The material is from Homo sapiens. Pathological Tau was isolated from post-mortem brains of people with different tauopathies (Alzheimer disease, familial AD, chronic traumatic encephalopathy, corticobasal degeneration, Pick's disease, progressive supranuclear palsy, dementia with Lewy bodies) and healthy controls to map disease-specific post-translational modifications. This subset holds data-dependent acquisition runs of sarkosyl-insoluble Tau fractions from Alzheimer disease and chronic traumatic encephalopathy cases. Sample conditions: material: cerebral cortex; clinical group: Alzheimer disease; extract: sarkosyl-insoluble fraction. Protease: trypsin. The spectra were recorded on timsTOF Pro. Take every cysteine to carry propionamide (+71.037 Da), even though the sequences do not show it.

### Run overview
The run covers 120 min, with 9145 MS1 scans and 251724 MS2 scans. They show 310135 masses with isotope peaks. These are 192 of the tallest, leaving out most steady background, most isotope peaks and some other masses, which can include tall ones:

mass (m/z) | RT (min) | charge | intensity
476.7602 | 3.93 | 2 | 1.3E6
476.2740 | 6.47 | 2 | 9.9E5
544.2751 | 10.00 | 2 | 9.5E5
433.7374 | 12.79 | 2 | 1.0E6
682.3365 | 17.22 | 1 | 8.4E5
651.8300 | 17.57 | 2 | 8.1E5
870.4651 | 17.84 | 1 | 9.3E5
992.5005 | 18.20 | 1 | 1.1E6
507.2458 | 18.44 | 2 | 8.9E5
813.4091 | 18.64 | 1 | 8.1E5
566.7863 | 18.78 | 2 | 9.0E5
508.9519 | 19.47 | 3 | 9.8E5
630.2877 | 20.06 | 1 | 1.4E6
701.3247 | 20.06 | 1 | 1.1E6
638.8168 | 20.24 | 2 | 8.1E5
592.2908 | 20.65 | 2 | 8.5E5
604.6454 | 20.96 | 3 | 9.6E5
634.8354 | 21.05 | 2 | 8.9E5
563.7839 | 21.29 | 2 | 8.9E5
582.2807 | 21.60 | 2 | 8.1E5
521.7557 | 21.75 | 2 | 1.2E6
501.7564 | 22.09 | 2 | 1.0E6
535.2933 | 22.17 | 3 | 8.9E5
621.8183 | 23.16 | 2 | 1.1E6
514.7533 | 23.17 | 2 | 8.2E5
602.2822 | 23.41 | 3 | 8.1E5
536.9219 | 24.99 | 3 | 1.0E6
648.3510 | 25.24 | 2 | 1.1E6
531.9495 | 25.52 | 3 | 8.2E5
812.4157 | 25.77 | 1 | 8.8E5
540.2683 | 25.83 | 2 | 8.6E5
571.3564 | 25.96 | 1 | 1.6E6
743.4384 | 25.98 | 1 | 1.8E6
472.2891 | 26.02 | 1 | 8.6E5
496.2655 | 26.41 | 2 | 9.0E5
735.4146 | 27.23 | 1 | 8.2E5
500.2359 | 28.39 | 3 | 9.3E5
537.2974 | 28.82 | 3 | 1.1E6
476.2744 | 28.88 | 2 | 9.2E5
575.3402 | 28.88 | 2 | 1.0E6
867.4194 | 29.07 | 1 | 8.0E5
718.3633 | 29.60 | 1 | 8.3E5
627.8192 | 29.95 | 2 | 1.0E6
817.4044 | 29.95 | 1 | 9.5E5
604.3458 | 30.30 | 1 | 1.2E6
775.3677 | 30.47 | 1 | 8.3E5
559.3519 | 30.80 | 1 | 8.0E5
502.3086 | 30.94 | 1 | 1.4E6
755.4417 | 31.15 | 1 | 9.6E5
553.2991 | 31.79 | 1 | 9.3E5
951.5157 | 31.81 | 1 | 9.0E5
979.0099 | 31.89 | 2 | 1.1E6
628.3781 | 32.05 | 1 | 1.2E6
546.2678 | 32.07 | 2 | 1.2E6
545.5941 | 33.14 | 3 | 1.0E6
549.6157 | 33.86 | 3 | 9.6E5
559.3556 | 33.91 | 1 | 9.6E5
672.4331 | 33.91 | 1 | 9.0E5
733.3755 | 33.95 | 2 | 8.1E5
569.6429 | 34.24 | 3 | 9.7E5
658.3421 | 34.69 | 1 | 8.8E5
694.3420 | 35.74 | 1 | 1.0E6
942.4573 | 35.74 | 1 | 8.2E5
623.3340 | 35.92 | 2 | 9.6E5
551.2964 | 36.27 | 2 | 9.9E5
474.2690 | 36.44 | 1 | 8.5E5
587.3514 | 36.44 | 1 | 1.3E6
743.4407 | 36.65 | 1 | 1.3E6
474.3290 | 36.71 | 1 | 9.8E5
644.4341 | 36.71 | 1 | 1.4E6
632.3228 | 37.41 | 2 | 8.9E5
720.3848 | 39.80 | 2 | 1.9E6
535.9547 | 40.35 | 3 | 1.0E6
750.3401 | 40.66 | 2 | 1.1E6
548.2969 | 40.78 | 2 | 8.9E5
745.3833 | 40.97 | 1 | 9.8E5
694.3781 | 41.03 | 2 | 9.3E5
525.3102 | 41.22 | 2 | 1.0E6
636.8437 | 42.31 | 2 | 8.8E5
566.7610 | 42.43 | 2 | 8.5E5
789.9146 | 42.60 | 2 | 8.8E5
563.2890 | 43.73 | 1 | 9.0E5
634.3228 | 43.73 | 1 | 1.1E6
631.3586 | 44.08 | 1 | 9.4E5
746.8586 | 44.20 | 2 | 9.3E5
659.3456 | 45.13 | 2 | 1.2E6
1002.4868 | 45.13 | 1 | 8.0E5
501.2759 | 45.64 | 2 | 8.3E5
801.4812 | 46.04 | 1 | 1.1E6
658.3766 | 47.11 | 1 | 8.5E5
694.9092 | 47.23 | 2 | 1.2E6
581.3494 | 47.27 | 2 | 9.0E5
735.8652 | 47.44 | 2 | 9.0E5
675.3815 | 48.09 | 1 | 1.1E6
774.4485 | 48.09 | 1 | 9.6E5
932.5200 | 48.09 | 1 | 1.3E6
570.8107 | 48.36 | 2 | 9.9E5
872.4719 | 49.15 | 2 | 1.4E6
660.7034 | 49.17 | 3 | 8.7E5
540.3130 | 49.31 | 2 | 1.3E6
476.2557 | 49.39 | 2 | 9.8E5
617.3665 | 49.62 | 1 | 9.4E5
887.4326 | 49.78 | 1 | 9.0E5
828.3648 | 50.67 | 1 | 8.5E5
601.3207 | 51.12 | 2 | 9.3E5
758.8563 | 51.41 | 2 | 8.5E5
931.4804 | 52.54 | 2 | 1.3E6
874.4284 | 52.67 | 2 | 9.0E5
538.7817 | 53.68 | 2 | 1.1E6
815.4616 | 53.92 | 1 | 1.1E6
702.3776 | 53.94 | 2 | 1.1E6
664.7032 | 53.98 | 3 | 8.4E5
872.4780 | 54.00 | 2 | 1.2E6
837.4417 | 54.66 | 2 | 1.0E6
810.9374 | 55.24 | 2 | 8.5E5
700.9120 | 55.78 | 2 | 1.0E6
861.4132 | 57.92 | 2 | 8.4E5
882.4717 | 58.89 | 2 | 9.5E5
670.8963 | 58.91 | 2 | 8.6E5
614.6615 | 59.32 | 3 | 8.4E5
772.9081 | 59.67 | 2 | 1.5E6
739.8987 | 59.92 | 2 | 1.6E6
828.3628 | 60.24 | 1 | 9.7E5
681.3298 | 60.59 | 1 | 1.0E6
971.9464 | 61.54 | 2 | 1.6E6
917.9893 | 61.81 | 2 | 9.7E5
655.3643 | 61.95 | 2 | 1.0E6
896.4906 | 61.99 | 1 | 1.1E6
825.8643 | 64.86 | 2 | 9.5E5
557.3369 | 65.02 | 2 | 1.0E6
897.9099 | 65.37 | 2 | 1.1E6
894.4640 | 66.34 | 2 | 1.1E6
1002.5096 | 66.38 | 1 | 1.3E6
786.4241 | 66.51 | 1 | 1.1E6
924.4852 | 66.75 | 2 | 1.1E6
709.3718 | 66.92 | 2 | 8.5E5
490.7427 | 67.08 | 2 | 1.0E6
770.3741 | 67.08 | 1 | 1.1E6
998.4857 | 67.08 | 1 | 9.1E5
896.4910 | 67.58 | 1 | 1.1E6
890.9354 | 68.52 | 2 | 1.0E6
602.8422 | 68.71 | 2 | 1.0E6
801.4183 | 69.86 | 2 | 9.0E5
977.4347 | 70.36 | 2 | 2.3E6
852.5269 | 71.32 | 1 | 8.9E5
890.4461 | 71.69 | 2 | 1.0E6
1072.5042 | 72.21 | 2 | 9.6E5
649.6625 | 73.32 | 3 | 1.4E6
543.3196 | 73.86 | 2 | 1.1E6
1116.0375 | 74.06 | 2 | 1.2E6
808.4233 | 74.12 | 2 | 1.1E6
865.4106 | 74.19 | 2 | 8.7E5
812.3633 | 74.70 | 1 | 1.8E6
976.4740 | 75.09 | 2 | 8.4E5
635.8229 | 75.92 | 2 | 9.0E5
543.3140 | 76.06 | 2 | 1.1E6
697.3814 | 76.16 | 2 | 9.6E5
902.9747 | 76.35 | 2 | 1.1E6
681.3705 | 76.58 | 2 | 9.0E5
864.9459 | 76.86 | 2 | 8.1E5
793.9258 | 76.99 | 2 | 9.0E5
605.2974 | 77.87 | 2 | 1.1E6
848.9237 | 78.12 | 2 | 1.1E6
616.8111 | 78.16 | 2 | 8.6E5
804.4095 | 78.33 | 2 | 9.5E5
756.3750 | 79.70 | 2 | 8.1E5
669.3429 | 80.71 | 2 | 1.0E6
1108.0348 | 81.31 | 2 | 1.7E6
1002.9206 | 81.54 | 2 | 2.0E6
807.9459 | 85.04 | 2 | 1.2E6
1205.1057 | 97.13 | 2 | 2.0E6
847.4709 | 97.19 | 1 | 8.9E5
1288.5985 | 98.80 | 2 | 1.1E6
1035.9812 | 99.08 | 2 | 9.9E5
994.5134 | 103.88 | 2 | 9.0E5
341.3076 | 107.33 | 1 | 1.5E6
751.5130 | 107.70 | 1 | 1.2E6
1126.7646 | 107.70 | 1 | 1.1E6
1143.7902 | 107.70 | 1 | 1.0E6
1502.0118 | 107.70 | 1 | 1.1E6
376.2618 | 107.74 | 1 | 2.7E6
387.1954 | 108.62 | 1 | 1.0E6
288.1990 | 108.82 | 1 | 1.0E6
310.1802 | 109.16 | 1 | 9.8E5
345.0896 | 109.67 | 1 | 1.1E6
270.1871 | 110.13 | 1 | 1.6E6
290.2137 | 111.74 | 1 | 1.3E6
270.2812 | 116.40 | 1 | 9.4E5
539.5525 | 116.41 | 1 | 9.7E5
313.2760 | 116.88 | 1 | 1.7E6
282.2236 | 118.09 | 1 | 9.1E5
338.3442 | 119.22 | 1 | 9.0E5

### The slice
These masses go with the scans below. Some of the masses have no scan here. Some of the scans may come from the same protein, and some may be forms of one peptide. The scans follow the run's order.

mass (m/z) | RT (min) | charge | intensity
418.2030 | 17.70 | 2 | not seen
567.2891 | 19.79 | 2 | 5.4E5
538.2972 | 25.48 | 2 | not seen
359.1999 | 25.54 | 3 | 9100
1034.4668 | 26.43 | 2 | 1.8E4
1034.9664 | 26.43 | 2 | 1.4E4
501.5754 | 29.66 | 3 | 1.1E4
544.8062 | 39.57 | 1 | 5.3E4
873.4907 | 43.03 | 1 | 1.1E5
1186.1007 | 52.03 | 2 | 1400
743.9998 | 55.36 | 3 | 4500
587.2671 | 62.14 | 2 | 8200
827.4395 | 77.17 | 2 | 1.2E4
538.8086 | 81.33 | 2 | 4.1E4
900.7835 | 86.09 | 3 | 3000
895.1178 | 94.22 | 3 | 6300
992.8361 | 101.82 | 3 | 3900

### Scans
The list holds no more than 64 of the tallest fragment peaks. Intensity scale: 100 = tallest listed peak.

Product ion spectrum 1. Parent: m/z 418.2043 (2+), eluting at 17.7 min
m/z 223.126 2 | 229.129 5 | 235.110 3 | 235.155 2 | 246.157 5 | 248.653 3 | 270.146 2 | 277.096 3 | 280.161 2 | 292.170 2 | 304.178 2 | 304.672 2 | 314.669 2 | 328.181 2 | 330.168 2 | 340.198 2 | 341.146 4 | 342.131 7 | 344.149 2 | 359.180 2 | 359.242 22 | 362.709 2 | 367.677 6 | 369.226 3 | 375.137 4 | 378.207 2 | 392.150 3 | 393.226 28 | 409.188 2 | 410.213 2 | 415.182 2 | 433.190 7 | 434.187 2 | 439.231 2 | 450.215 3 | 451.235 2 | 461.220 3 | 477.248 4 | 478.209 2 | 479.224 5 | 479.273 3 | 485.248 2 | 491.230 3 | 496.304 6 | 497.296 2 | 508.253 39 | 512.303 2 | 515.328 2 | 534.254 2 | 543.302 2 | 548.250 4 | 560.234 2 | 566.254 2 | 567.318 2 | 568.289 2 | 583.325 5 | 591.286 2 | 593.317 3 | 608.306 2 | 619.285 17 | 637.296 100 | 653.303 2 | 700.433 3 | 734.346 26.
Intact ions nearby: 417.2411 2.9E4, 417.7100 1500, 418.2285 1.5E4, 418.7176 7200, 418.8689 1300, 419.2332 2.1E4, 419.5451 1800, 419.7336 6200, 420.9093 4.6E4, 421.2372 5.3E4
Labelled peaks:
y5+	637.30
y4+	508.25
y3+	393.23
y6+	734.35
y5-H2O+	619.29
PED internal	342.13
y6++	367.68
y2-NH3+	229.13
y2+	246.16
y4-NH3+	491.23
PEDFA internal	560.23
Best hit: TPEDFAR
Estimated confidence: very strong

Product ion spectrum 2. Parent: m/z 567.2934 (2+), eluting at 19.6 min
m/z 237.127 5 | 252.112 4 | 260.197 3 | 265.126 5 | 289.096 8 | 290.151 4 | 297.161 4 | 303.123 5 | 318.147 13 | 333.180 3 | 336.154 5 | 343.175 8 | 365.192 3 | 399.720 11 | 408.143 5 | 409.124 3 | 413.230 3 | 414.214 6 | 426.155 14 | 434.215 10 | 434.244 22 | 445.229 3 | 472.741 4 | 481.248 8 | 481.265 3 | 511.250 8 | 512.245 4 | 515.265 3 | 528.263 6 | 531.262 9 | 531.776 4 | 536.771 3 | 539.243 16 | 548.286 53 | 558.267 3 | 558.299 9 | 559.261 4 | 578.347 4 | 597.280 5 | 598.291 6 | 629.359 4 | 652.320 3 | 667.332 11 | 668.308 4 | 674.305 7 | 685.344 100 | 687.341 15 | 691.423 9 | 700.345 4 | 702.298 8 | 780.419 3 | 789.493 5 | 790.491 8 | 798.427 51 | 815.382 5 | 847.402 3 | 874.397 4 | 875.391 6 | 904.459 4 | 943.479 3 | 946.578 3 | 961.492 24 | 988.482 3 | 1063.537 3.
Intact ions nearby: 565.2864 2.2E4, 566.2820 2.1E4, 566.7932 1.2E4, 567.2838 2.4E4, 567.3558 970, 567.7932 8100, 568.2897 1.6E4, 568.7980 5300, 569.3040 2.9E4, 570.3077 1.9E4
Labelled peaks:
y5+	685.34
y4+	548.29
y6+	798.43
y7+	961.49
y3+	434.24
IHNC internal	539.24
HNC internal	426.16
b3-H2O+	318.15
y6++	399.72
y4-NH3+	531.26
y5++	343.18
y7++	481.25
NC internal	289.10
YIH internal	414.21
b3+	336.15
y5-NH3+	668.31
b6+	700.35
y8++	531.78
b7+	874.40
y7-NH3++	472.74
IHN internal	365.19
TYIH internal	515.27
y2+	260.20
Best hit: ATYIHNCLK
Estimated confidence: very strong

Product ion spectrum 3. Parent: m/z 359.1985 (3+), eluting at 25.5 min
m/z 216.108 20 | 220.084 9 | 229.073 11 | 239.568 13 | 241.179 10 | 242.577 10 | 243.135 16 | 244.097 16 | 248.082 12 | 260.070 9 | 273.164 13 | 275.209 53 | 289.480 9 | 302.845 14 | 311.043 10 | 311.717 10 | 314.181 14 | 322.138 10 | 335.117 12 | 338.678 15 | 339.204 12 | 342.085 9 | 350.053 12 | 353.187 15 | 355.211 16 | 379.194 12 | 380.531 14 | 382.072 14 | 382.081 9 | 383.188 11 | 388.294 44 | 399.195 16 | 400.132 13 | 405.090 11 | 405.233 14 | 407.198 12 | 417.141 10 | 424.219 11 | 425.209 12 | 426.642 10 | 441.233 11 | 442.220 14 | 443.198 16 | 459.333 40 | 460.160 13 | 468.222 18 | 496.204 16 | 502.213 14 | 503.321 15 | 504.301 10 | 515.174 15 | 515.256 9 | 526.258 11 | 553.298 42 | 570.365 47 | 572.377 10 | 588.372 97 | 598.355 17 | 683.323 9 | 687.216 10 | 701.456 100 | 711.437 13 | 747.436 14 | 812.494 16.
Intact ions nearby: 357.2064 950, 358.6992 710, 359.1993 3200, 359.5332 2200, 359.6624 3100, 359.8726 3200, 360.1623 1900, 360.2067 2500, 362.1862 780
Labelled peaks:
y6+	701.46
y5+	588.37
y2+	275.21
y5-H2O+	570.37
y3+	388.29
y4+	459.33
y7-NH3+	812.49
Best hit: MDQLEALKK
Estimated confidence: very strong

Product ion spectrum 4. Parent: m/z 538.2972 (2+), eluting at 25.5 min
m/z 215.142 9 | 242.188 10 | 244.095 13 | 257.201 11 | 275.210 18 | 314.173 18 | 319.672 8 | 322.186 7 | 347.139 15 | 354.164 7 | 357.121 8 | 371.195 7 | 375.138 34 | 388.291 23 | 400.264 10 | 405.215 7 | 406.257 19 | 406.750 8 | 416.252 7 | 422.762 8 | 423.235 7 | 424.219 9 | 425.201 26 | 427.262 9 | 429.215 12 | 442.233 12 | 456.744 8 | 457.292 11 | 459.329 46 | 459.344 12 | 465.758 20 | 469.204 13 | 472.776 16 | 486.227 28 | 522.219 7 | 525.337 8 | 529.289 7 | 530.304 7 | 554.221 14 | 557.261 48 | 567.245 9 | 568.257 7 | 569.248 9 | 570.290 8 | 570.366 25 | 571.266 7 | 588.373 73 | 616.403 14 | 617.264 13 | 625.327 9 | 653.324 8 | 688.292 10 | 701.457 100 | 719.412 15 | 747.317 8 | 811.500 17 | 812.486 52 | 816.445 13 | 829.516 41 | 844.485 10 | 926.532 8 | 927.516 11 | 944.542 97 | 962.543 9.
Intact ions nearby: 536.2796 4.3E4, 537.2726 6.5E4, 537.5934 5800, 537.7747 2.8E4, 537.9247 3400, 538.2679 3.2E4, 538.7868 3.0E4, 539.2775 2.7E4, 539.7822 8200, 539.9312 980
Same neutral mass as scan 3, at another charge and at about the same time. Shared peaks include scan 3's y2+, y3+, y4+, y5+ and y6+.
Labelled peaks:
y6+	701.46
y8+	944.54
y5+	588.37
y7-NH3+	812.49
y4+	459.33
y7+	829.52
b3+	375.14
y5-H2O+	570.37
y3+	388.29
y7-H2O++	406.26
y2+	275.21
LEA internal	314.17
y7-H2O+	811.50
y8++	472.78
a3+	347.14
DQ internal	244.10
b5+	617.26
QLEA internal	442.23
y8-NH3+	927.52
b6+	688.29
LK internal	242.19
y7-NH3++	406.75
b3-H2O+	357.12
y8-H2O+	926.53
prec-H2O++	529.29
QLE internal	371.20
Best hit: MDQLEALKK
Estimated confidence: very strong

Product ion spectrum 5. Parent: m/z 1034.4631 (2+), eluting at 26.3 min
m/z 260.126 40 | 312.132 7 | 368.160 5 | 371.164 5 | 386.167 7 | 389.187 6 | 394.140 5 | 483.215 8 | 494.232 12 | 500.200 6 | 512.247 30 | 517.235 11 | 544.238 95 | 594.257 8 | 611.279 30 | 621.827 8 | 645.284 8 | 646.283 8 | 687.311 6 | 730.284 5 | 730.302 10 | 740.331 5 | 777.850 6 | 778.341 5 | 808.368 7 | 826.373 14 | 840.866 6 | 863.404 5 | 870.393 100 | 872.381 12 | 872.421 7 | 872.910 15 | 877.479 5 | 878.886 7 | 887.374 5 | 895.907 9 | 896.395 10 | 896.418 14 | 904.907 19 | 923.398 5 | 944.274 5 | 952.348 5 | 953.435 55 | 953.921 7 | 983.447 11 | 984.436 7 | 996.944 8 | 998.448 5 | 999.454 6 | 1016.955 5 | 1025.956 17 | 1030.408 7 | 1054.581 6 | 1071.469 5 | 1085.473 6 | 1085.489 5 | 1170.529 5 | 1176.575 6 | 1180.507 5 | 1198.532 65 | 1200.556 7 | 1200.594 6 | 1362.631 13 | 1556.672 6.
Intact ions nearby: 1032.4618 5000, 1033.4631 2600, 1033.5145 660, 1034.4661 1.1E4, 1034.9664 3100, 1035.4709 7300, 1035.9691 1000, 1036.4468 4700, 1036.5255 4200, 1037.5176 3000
Labelled peaks:
y8+	870.39
b12+	1198.53
b18++	953.44
y3+	260.13
b5+	512.25
PQQEQ internal	611.28
b17++	904.91
prec-NH3++	1025.96
b9+	896.42
b5-H2O+	494.23
b10+	983.45
y5+	517.24
b17-NH3++	896.40
b17-H2O++	895.91
b10-H2O++	483.22
y6+	645.28
b19++	996.94
b3+	312.13
QQE internal	386.17
y15+	1556.67
y5-NH3+	500.20
y9+ iso1	999.45
b16++	840.87
y10+	1085.49
QQE-H2O internal	368.16
y9+	998.45
b12-H2O+	1180.51
Best hit: SSHSLPSEASSQPQQEQPSG
Estimated confidence: very strong

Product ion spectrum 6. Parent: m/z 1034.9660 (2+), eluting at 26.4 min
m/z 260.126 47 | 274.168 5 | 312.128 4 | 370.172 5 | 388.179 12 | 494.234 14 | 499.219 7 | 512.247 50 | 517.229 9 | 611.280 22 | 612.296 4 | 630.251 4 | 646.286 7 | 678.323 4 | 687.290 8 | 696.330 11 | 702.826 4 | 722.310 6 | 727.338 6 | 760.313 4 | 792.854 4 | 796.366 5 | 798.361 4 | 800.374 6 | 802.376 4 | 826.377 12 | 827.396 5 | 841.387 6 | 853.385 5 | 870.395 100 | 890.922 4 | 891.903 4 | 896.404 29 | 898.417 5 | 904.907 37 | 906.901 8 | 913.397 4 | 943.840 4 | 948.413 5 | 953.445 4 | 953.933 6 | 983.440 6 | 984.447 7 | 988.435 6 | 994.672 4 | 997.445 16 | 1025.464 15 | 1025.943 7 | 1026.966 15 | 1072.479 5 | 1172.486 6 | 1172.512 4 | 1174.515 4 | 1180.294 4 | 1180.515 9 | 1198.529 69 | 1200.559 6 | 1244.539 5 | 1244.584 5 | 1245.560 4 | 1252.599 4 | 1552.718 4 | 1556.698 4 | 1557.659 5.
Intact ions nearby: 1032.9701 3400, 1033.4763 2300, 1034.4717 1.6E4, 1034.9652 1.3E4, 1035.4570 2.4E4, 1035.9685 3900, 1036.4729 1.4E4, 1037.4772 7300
Labelled peaks:
y8+	870.40
b12+	1198.53
b5+	512.25
y3+	260.13
b17++	904.91
b9+	896.40
PQQEQ internal	611.28
prec-H2O++	1025.46
b5-H2O+	494.23
y4+	388.18
b7+	696.33
y5+	517.23
b12-H2O+	1180.52
b10+ iso1	984.45
prec-NH3++	1025.94
y5-H2O+	499.22
b10+	983.44
b19-NH3++	988.44
y8-NH3+	853.39
y4-H2O+	370.17
b3+	312.13
y11+	1172.51
b18++	953.45
b7-H2O+	678.32
y15+	1556.70
Best hit: SSHSLPSEASSQPQQEQPSG at M+1
Estimated confidence: strong

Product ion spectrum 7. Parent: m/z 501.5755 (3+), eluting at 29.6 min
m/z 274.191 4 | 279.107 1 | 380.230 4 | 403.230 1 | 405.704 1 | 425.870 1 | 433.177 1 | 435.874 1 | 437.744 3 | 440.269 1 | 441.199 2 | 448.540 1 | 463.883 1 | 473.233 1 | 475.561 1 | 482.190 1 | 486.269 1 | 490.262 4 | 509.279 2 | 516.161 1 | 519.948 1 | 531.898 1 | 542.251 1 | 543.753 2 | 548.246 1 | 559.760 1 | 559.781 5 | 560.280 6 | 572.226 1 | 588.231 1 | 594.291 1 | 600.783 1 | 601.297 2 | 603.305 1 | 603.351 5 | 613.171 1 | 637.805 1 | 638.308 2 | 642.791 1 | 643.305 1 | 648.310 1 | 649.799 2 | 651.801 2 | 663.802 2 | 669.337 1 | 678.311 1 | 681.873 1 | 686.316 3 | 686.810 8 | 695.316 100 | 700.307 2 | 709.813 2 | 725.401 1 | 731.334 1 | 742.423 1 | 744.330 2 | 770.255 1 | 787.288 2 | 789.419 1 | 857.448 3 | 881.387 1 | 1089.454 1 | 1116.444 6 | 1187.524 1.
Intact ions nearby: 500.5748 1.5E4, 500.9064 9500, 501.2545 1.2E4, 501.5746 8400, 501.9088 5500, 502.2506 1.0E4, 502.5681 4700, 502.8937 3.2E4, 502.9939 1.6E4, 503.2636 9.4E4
Labelled peaks:
y12++	695.32
y12-NH3++	686.81
y9++ iso1	560.28
y9++	559.78
y5+	603.35
y4+	490.26
y2+	274.19
y6++	380.23
y7-NH3+	857.45
y12-H2O++	686.32
y7++	437.74
y11++ iso1	638.31
y11++	637.81
y4-NH3+	473.23
RISE internal	486.27
b5-H2O+	482.19
y6-NH3+	742.42
y12+++	463.88
y3+	403.23
y10++	594.29
Best hit: IDSS[Dehydrated]DEDRISEVR
Estimated confidence: moderate
Runners-up: IDS[Dehydrated]SDEDRISEVR (very weak)
The site of the modification is ambiguous.

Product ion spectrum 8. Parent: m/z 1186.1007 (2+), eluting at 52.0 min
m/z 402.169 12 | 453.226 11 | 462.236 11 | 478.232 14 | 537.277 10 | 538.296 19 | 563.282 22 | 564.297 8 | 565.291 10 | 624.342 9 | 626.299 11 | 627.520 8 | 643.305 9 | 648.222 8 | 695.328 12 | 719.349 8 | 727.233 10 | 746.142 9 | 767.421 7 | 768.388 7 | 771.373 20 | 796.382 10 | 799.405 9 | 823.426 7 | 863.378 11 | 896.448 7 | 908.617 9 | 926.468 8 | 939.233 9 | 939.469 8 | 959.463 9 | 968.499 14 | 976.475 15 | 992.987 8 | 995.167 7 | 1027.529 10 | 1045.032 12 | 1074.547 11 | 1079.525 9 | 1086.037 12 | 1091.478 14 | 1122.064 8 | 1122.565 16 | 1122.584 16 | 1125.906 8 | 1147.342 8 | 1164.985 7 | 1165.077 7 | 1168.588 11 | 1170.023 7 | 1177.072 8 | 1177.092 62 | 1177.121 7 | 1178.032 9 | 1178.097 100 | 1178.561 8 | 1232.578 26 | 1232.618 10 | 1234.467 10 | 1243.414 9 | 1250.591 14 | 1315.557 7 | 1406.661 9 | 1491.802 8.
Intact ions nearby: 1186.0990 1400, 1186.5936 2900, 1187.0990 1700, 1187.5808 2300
Labelled peaks:
prec-H2O++	1177.09
b12-NH3+	1232.58
b6-NH3+	563.28
y12+	1122.58
y23++ iso1	1122.57
b10-NH3+	976.48
y21++	1045.03
b7+	695.33
b9-NH3+	863.38
b5-NH3+	462.24
y13-H2O+	1232.62
y6+	624.34
y23++	1122.06
y15+	1491.80
y9+	823.43
y18++	896.45
Best hit: QPGPVTN[Deamidated]GQLQQPTTGAASGGYIK
Estimated confidence: moderate

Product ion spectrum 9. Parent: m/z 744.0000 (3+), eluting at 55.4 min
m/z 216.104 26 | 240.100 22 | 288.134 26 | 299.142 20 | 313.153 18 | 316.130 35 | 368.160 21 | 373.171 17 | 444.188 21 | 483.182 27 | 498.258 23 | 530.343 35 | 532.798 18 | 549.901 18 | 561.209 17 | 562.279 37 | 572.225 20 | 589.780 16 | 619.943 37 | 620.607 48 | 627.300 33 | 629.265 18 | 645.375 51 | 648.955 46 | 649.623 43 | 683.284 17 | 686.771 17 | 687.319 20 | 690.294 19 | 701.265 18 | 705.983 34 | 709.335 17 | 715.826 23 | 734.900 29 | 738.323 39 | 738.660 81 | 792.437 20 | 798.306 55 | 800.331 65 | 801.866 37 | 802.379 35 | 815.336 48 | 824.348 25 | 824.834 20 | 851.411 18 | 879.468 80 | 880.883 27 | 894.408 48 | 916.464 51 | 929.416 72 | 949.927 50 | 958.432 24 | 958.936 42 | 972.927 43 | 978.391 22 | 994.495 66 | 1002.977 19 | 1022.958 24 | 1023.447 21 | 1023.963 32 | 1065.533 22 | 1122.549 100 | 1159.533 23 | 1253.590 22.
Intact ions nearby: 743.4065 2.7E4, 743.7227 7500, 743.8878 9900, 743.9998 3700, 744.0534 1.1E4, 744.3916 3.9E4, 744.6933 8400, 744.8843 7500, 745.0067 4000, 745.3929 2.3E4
Labelled peaks: nothing assigned
Best hit: no peptide assigned

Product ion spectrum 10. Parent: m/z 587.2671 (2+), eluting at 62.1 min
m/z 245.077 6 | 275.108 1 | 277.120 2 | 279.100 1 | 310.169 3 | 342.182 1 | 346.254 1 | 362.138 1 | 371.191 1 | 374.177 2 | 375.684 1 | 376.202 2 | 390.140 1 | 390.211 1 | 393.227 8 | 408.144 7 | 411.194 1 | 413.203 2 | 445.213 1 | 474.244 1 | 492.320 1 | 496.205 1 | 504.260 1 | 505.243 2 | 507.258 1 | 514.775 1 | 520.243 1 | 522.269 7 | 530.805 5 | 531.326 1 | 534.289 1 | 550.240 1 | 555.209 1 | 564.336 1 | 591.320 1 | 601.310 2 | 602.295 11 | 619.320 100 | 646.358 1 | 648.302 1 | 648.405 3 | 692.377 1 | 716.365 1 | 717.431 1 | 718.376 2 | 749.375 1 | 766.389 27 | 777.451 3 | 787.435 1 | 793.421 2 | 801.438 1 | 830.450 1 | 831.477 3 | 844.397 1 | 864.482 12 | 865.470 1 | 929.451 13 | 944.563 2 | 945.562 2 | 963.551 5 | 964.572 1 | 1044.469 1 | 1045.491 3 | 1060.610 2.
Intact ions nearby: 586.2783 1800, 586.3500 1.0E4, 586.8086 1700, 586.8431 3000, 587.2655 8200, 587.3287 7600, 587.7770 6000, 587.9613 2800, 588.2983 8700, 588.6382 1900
Labelled peaks:
y5+	619.32
y6+	766.39
y7+	929.45
y5-NH3+	602.30
y4+	522.27
b3+	408.14
b2+	245.08
y5-H2O+	601.31
y4-NH3+	505.24
y2-NH3+	277.12
b3-H2O+	390.14
y3-NH3+	390.21
y4-H2O+	504.26
y8+	1044.47
DY internal	279.10
b4+	555.21
Best hit: EDYFPDLM[Oxidation]K
Estimated confidence: very strong

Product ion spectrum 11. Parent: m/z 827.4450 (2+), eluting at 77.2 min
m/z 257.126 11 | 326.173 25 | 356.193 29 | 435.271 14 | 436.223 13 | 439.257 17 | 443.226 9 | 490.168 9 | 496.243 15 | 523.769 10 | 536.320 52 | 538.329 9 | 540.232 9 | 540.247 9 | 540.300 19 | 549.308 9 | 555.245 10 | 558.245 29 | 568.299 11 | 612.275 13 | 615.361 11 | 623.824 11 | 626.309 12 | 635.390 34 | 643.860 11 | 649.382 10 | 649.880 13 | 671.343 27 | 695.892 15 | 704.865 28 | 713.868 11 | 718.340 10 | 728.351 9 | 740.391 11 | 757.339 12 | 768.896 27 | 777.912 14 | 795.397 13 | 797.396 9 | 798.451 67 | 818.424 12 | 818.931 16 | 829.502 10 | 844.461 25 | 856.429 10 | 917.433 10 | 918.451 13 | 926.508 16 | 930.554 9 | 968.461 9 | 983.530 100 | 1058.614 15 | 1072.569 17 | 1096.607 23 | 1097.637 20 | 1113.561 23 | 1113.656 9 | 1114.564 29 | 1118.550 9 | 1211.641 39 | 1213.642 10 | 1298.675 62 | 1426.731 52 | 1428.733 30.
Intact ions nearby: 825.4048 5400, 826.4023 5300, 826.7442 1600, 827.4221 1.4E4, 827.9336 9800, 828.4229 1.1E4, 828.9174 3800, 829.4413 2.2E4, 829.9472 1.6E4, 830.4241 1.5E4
Labelled peaks:
y8+	983.53
y6+	798.45
y11+	1298.68
y12+	1426.73
y4+	536.32
y10+	1211.64
y5+	635.39
b5+	558.25
b3+	356.19
y12-H2O++	704.87
b6+	671.34
y13-H2O++	768.90
y9+	1096.61
y9-NH3++	540.30
prec-NH3++	818.93
y7+	926.51
y13++	777.91
y3+	435.27
prec-H2O++	818.42
y12++	713.87
QQ internal	257.13
b8+	856.43
b10+	1118.55
b4+	443.23
b7+	728.35
b5-H2O+	540.25
Best hit: VQQSDLGQYVTFLR
Estimated confidence: very strong

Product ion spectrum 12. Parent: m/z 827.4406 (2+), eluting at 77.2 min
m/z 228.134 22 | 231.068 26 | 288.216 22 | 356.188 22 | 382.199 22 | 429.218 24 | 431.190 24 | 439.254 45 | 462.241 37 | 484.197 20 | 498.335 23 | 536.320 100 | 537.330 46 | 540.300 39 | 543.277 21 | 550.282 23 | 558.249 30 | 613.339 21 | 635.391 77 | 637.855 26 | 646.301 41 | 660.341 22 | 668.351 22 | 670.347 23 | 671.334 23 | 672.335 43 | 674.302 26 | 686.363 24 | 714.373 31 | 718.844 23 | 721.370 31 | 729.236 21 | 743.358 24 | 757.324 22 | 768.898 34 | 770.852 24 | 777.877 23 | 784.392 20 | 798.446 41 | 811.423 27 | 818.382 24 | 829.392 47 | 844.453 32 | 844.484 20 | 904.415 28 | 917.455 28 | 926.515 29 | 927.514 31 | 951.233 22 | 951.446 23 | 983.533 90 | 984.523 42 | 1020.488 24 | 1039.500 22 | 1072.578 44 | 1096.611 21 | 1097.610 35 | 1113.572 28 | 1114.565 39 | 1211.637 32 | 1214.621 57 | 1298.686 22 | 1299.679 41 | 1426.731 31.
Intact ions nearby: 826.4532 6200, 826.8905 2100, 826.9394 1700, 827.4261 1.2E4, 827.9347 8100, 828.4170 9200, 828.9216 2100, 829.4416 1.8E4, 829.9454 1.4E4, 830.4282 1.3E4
The same precursor as scan 11 and at about the same time. Shared peaks include that scan's y5+, y6+, y7+, y8+, y9+, y10+, y11+ and y12+.
Labelled peaks:
y4+	536.32
y8+	983.53
y5+	635.39
y6+	798.45
y9-NH3++	540.30
y13-H2O++	768.90
y10+	1211.64
y7+ iso1	927.51
y12+	1426.73
b5+	558.25
y7+	926.52
b6+	671.33
b3+	356.19
b2+	228.13
y11+	1298.69
y9+	1096.61
Best hit: VQQSDLGQYVTFLR
Estimated confidence: very strong

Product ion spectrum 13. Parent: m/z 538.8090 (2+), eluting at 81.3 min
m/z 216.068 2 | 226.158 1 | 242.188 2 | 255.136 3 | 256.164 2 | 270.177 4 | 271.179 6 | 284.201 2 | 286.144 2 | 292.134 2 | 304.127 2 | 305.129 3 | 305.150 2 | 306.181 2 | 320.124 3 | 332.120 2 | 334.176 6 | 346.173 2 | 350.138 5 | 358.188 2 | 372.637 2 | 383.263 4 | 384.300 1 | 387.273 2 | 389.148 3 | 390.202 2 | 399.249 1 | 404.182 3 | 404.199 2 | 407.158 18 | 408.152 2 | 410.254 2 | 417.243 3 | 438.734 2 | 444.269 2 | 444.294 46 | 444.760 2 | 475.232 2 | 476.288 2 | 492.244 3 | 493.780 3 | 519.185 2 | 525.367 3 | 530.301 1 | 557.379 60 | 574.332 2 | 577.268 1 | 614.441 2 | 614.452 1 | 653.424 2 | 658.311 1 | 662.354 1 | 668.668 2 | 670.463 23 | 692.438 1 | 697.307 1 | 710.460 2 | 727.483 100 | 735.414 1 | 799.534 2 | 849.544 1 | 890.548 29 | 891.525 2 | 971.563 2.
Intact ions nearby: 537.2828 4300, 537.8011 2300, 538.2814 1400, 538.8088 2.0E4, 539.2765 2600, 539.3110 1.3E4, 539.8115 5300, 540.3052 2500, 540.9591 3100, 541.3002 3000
Labelled peaks:
y7+	727.48
y5+	557.38
y4+	444.29
y8+	890.55
y6+	670.46
b4+	407.16
y2-NH3+	271.18
YGL internal	334.18
b3+	350.14
b4-H2O+	389.15
y3+	387.27
y7-NH3+	710.46
prec-NH3++	530.30
Best hit: DAYGLLGVLR
Estimated confidence: very strong

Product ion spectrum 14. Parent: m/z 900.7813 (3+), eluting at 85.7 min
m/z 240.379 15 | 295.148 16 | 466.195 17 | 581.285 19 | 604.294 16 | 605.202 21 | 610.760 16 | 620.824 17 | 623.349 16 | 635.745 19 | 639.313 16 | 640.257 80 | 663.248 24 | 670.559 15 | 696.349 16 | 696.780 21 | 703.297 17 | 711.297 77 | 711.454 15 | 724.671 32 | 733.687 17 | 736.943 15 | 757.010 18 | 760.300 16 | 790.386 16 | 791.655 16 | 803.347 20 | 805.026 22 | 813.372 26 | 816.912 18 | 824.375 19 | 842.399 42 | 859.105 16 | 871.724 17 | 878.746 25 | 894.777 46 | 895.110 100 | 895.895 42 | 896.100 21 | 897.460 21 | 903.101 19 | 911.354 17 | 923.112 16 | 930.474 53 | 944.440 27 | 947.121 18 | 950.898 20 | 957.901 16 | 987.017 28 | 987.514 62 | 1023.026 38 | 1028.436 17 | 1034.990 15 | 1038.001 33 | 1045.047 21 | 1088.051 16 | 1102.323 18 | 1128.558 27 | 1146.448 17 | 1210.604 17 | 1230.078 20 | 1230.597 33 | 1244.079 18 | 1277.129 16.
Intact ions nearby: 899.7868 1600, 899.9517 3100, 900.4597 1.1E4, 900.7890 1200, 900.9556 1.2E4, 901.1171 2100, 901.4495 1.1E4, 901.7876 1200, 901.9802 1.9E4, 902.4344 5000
Labelled peaks:
prec-NH3+++	895.11
b6-NH3+	640.26
b7-NH3+	711.30
y8+	987.51
y16++	930.47
prec-H2O+++	894.78
b19-H2O++	1038.00
y17++	987.02
y22++	1230.08
b8-NH3+	824.38
Best hit: QLGDNEAITQEIVGCAHLENYALK
Estimated confidence: weak

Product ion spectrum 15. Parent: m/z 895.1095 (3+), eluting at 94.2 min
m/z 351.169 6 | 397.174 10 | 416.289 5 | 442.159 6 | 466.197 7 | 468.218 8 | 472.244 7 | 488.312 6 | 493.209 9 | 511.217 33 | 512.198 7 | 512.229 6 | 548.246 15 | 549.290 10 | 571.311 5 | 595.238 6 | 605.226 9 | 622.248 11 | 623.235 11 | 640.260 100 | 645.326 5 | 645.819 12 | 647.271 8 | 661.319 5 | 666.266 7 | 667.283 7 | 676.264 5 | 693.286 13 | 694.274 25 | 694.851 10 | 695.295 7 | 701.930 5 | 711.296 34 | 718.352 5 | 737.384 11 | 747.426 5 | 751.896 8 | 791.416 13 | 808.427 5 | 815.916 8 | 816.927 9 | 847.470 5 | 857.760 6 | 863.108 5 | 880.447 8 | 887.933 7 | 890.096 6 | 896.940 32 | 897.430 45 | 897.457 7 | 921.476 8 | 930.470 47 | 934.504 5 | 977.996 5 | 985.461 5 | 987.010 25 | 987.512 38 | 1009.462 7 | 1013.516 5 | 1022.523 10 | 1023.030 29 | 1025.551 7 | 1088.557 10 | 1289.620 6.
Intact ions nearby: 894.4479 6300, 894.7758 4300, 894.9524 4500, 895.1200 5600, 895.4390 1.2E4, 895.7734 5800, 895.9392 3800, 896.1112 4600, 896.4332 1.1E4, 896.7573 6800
Labelled peaks:
b6+	640.26
y16++	930.47
y8+	987.51
b7+	711.30
b5+	511.22
y17++	987.01
b7-NH3+	694.27
b7-H2O+	693.29
y6+	737.38
b6-H2O+	622.25
b6-NH3+	623.24
y18++	1022.52
y12++	694.85
b4+	397.17
b5-H2O+	493.21
y16-H2O++	921.48
y14++	815.92
y11+	1289.62
y18-H2O++	1013.52
y17-H2O++	978.00
y11++	645.33
Best hit: [Gln->pyro-Glu]-QLGDNEAITQEIVGCAHLENYALK
Estimated confidence: strong

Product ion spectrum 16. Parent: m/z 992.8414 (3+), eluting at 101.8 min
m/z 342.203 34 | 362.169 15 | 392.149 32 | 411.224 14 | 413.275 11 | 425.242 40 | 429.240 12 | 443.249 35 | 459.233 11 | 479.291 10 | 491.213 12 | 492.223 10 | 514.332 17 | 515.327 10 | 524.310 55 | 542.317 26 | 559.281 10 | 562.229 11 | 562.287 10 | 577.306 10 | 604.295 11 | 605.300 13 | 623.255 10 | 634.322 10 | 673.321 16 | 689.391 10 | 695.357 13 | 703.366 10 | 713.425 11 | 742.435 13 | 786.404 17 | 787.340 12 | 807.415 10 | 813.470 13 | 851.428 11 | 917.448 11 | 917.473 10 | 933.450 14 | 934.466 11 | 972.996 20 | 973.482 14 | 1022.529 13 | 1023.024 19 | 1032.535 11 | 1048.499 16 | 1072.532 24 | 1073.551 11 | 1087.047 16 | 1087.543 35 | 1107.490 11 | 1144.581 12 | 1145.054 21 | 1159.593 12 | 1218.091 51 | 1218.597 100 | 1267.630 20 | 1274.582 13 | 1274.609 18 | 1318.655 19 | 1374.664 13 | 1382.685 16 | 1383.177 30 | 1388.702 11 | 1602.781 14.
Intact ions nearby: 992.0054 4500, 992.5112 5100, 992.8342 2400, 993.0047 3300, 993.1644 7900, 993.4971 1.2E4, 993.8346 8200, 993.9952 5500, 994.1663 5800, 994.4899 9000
Labelled peaks:
y22++ iso1	1218.60
b5-H2O+	524.31
y22++	1218.09
b4-H2O+	425.24
y20++ iso1	1087.54
b4+	443.25
b3+	342.20
FDE internal	392.15
y25++ iso1	1383.18
b5+	542.32
y10+	1072.53
y23++	1267.63
y18++	973.00
y19++ iso1	1023.02
y12+	1274.61
b7-H2O+	786.40
y20++	1087.05
y25++	1382.69
b8+	933.45
y6+	742.44
y7+	813.47
y19++	1022.53
y11+	1159.59
y21++	1144.58
VFDE internal	491.21
b9+	1032.54
b6+	689.39
Best hit: VLETVFDEVIMVDVLDSGDSAHLTLMK
Estimated confidence: very strong

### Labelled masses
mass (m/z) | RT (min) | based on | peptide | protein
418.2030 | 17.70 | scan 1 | TPEDFAR | VTA1
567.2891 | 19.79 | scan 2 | ATYIHNCLK | VTA1
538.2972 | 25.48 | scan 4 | MDQLEALKK | VTA1
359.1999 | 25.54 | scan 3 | MDQLEALKK | VTA1
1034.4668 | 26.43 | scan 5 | SSHSLPSEASSQPQQEQPSG | a variant or close relative of SYNJ1
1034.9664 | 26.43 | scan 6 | SSHSLPSEASSQPQQEQPSG at M+1 | a variant or close relative of SYNJ1
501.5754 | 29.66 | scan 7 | IDSS[Dehydrated]DEDRISEVR (site uncertain) | SYNJ1
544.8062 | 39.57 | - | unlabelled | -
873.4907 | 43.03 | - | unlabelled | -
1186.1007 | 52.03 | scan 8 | QPGPVTN[Deamidated]GQLQQPTTGAASGGYIK (uncertain) | SNAP23, if the peptide is right
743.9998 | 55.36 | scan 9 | unlabelled | -
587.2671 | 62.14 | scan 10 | EDYFPDLM[Oxidation]K | SETD3
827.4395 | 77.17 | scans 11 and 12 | VQQSDLGQYVTFLR | ALG2
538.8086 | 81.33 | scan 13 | DAYGLLGVLR | SYNJ1
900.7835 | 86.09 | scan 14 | QLGDNEAITQEIVGCAHLENYALK (uncertain) | VTA1, if the peptide is right
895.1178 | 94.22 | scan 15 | [Gln->pyro-Glu]-QLGDNEAITQEIVGCAHLENYALK | VTA1
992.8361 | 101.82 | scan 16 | VLETVFDEVIMVDVLDSGDSAHLTLMK | GYG1

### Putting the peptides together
- Scans 1, 2, 3, 4 and 15: 4 peptides of Vacuolar protein sorting-associated protein VTA1 homolog (VTA1, Q9NP79). These scans cover residues 64-96, 149-157 and 265-271 of its 307 residues. Scan 14 may belong here too.
- Scans 5, 6, 7 and 13: 3 peptides of Synaptojanin-1 (SYNJ1, O43426) or of its close relatives.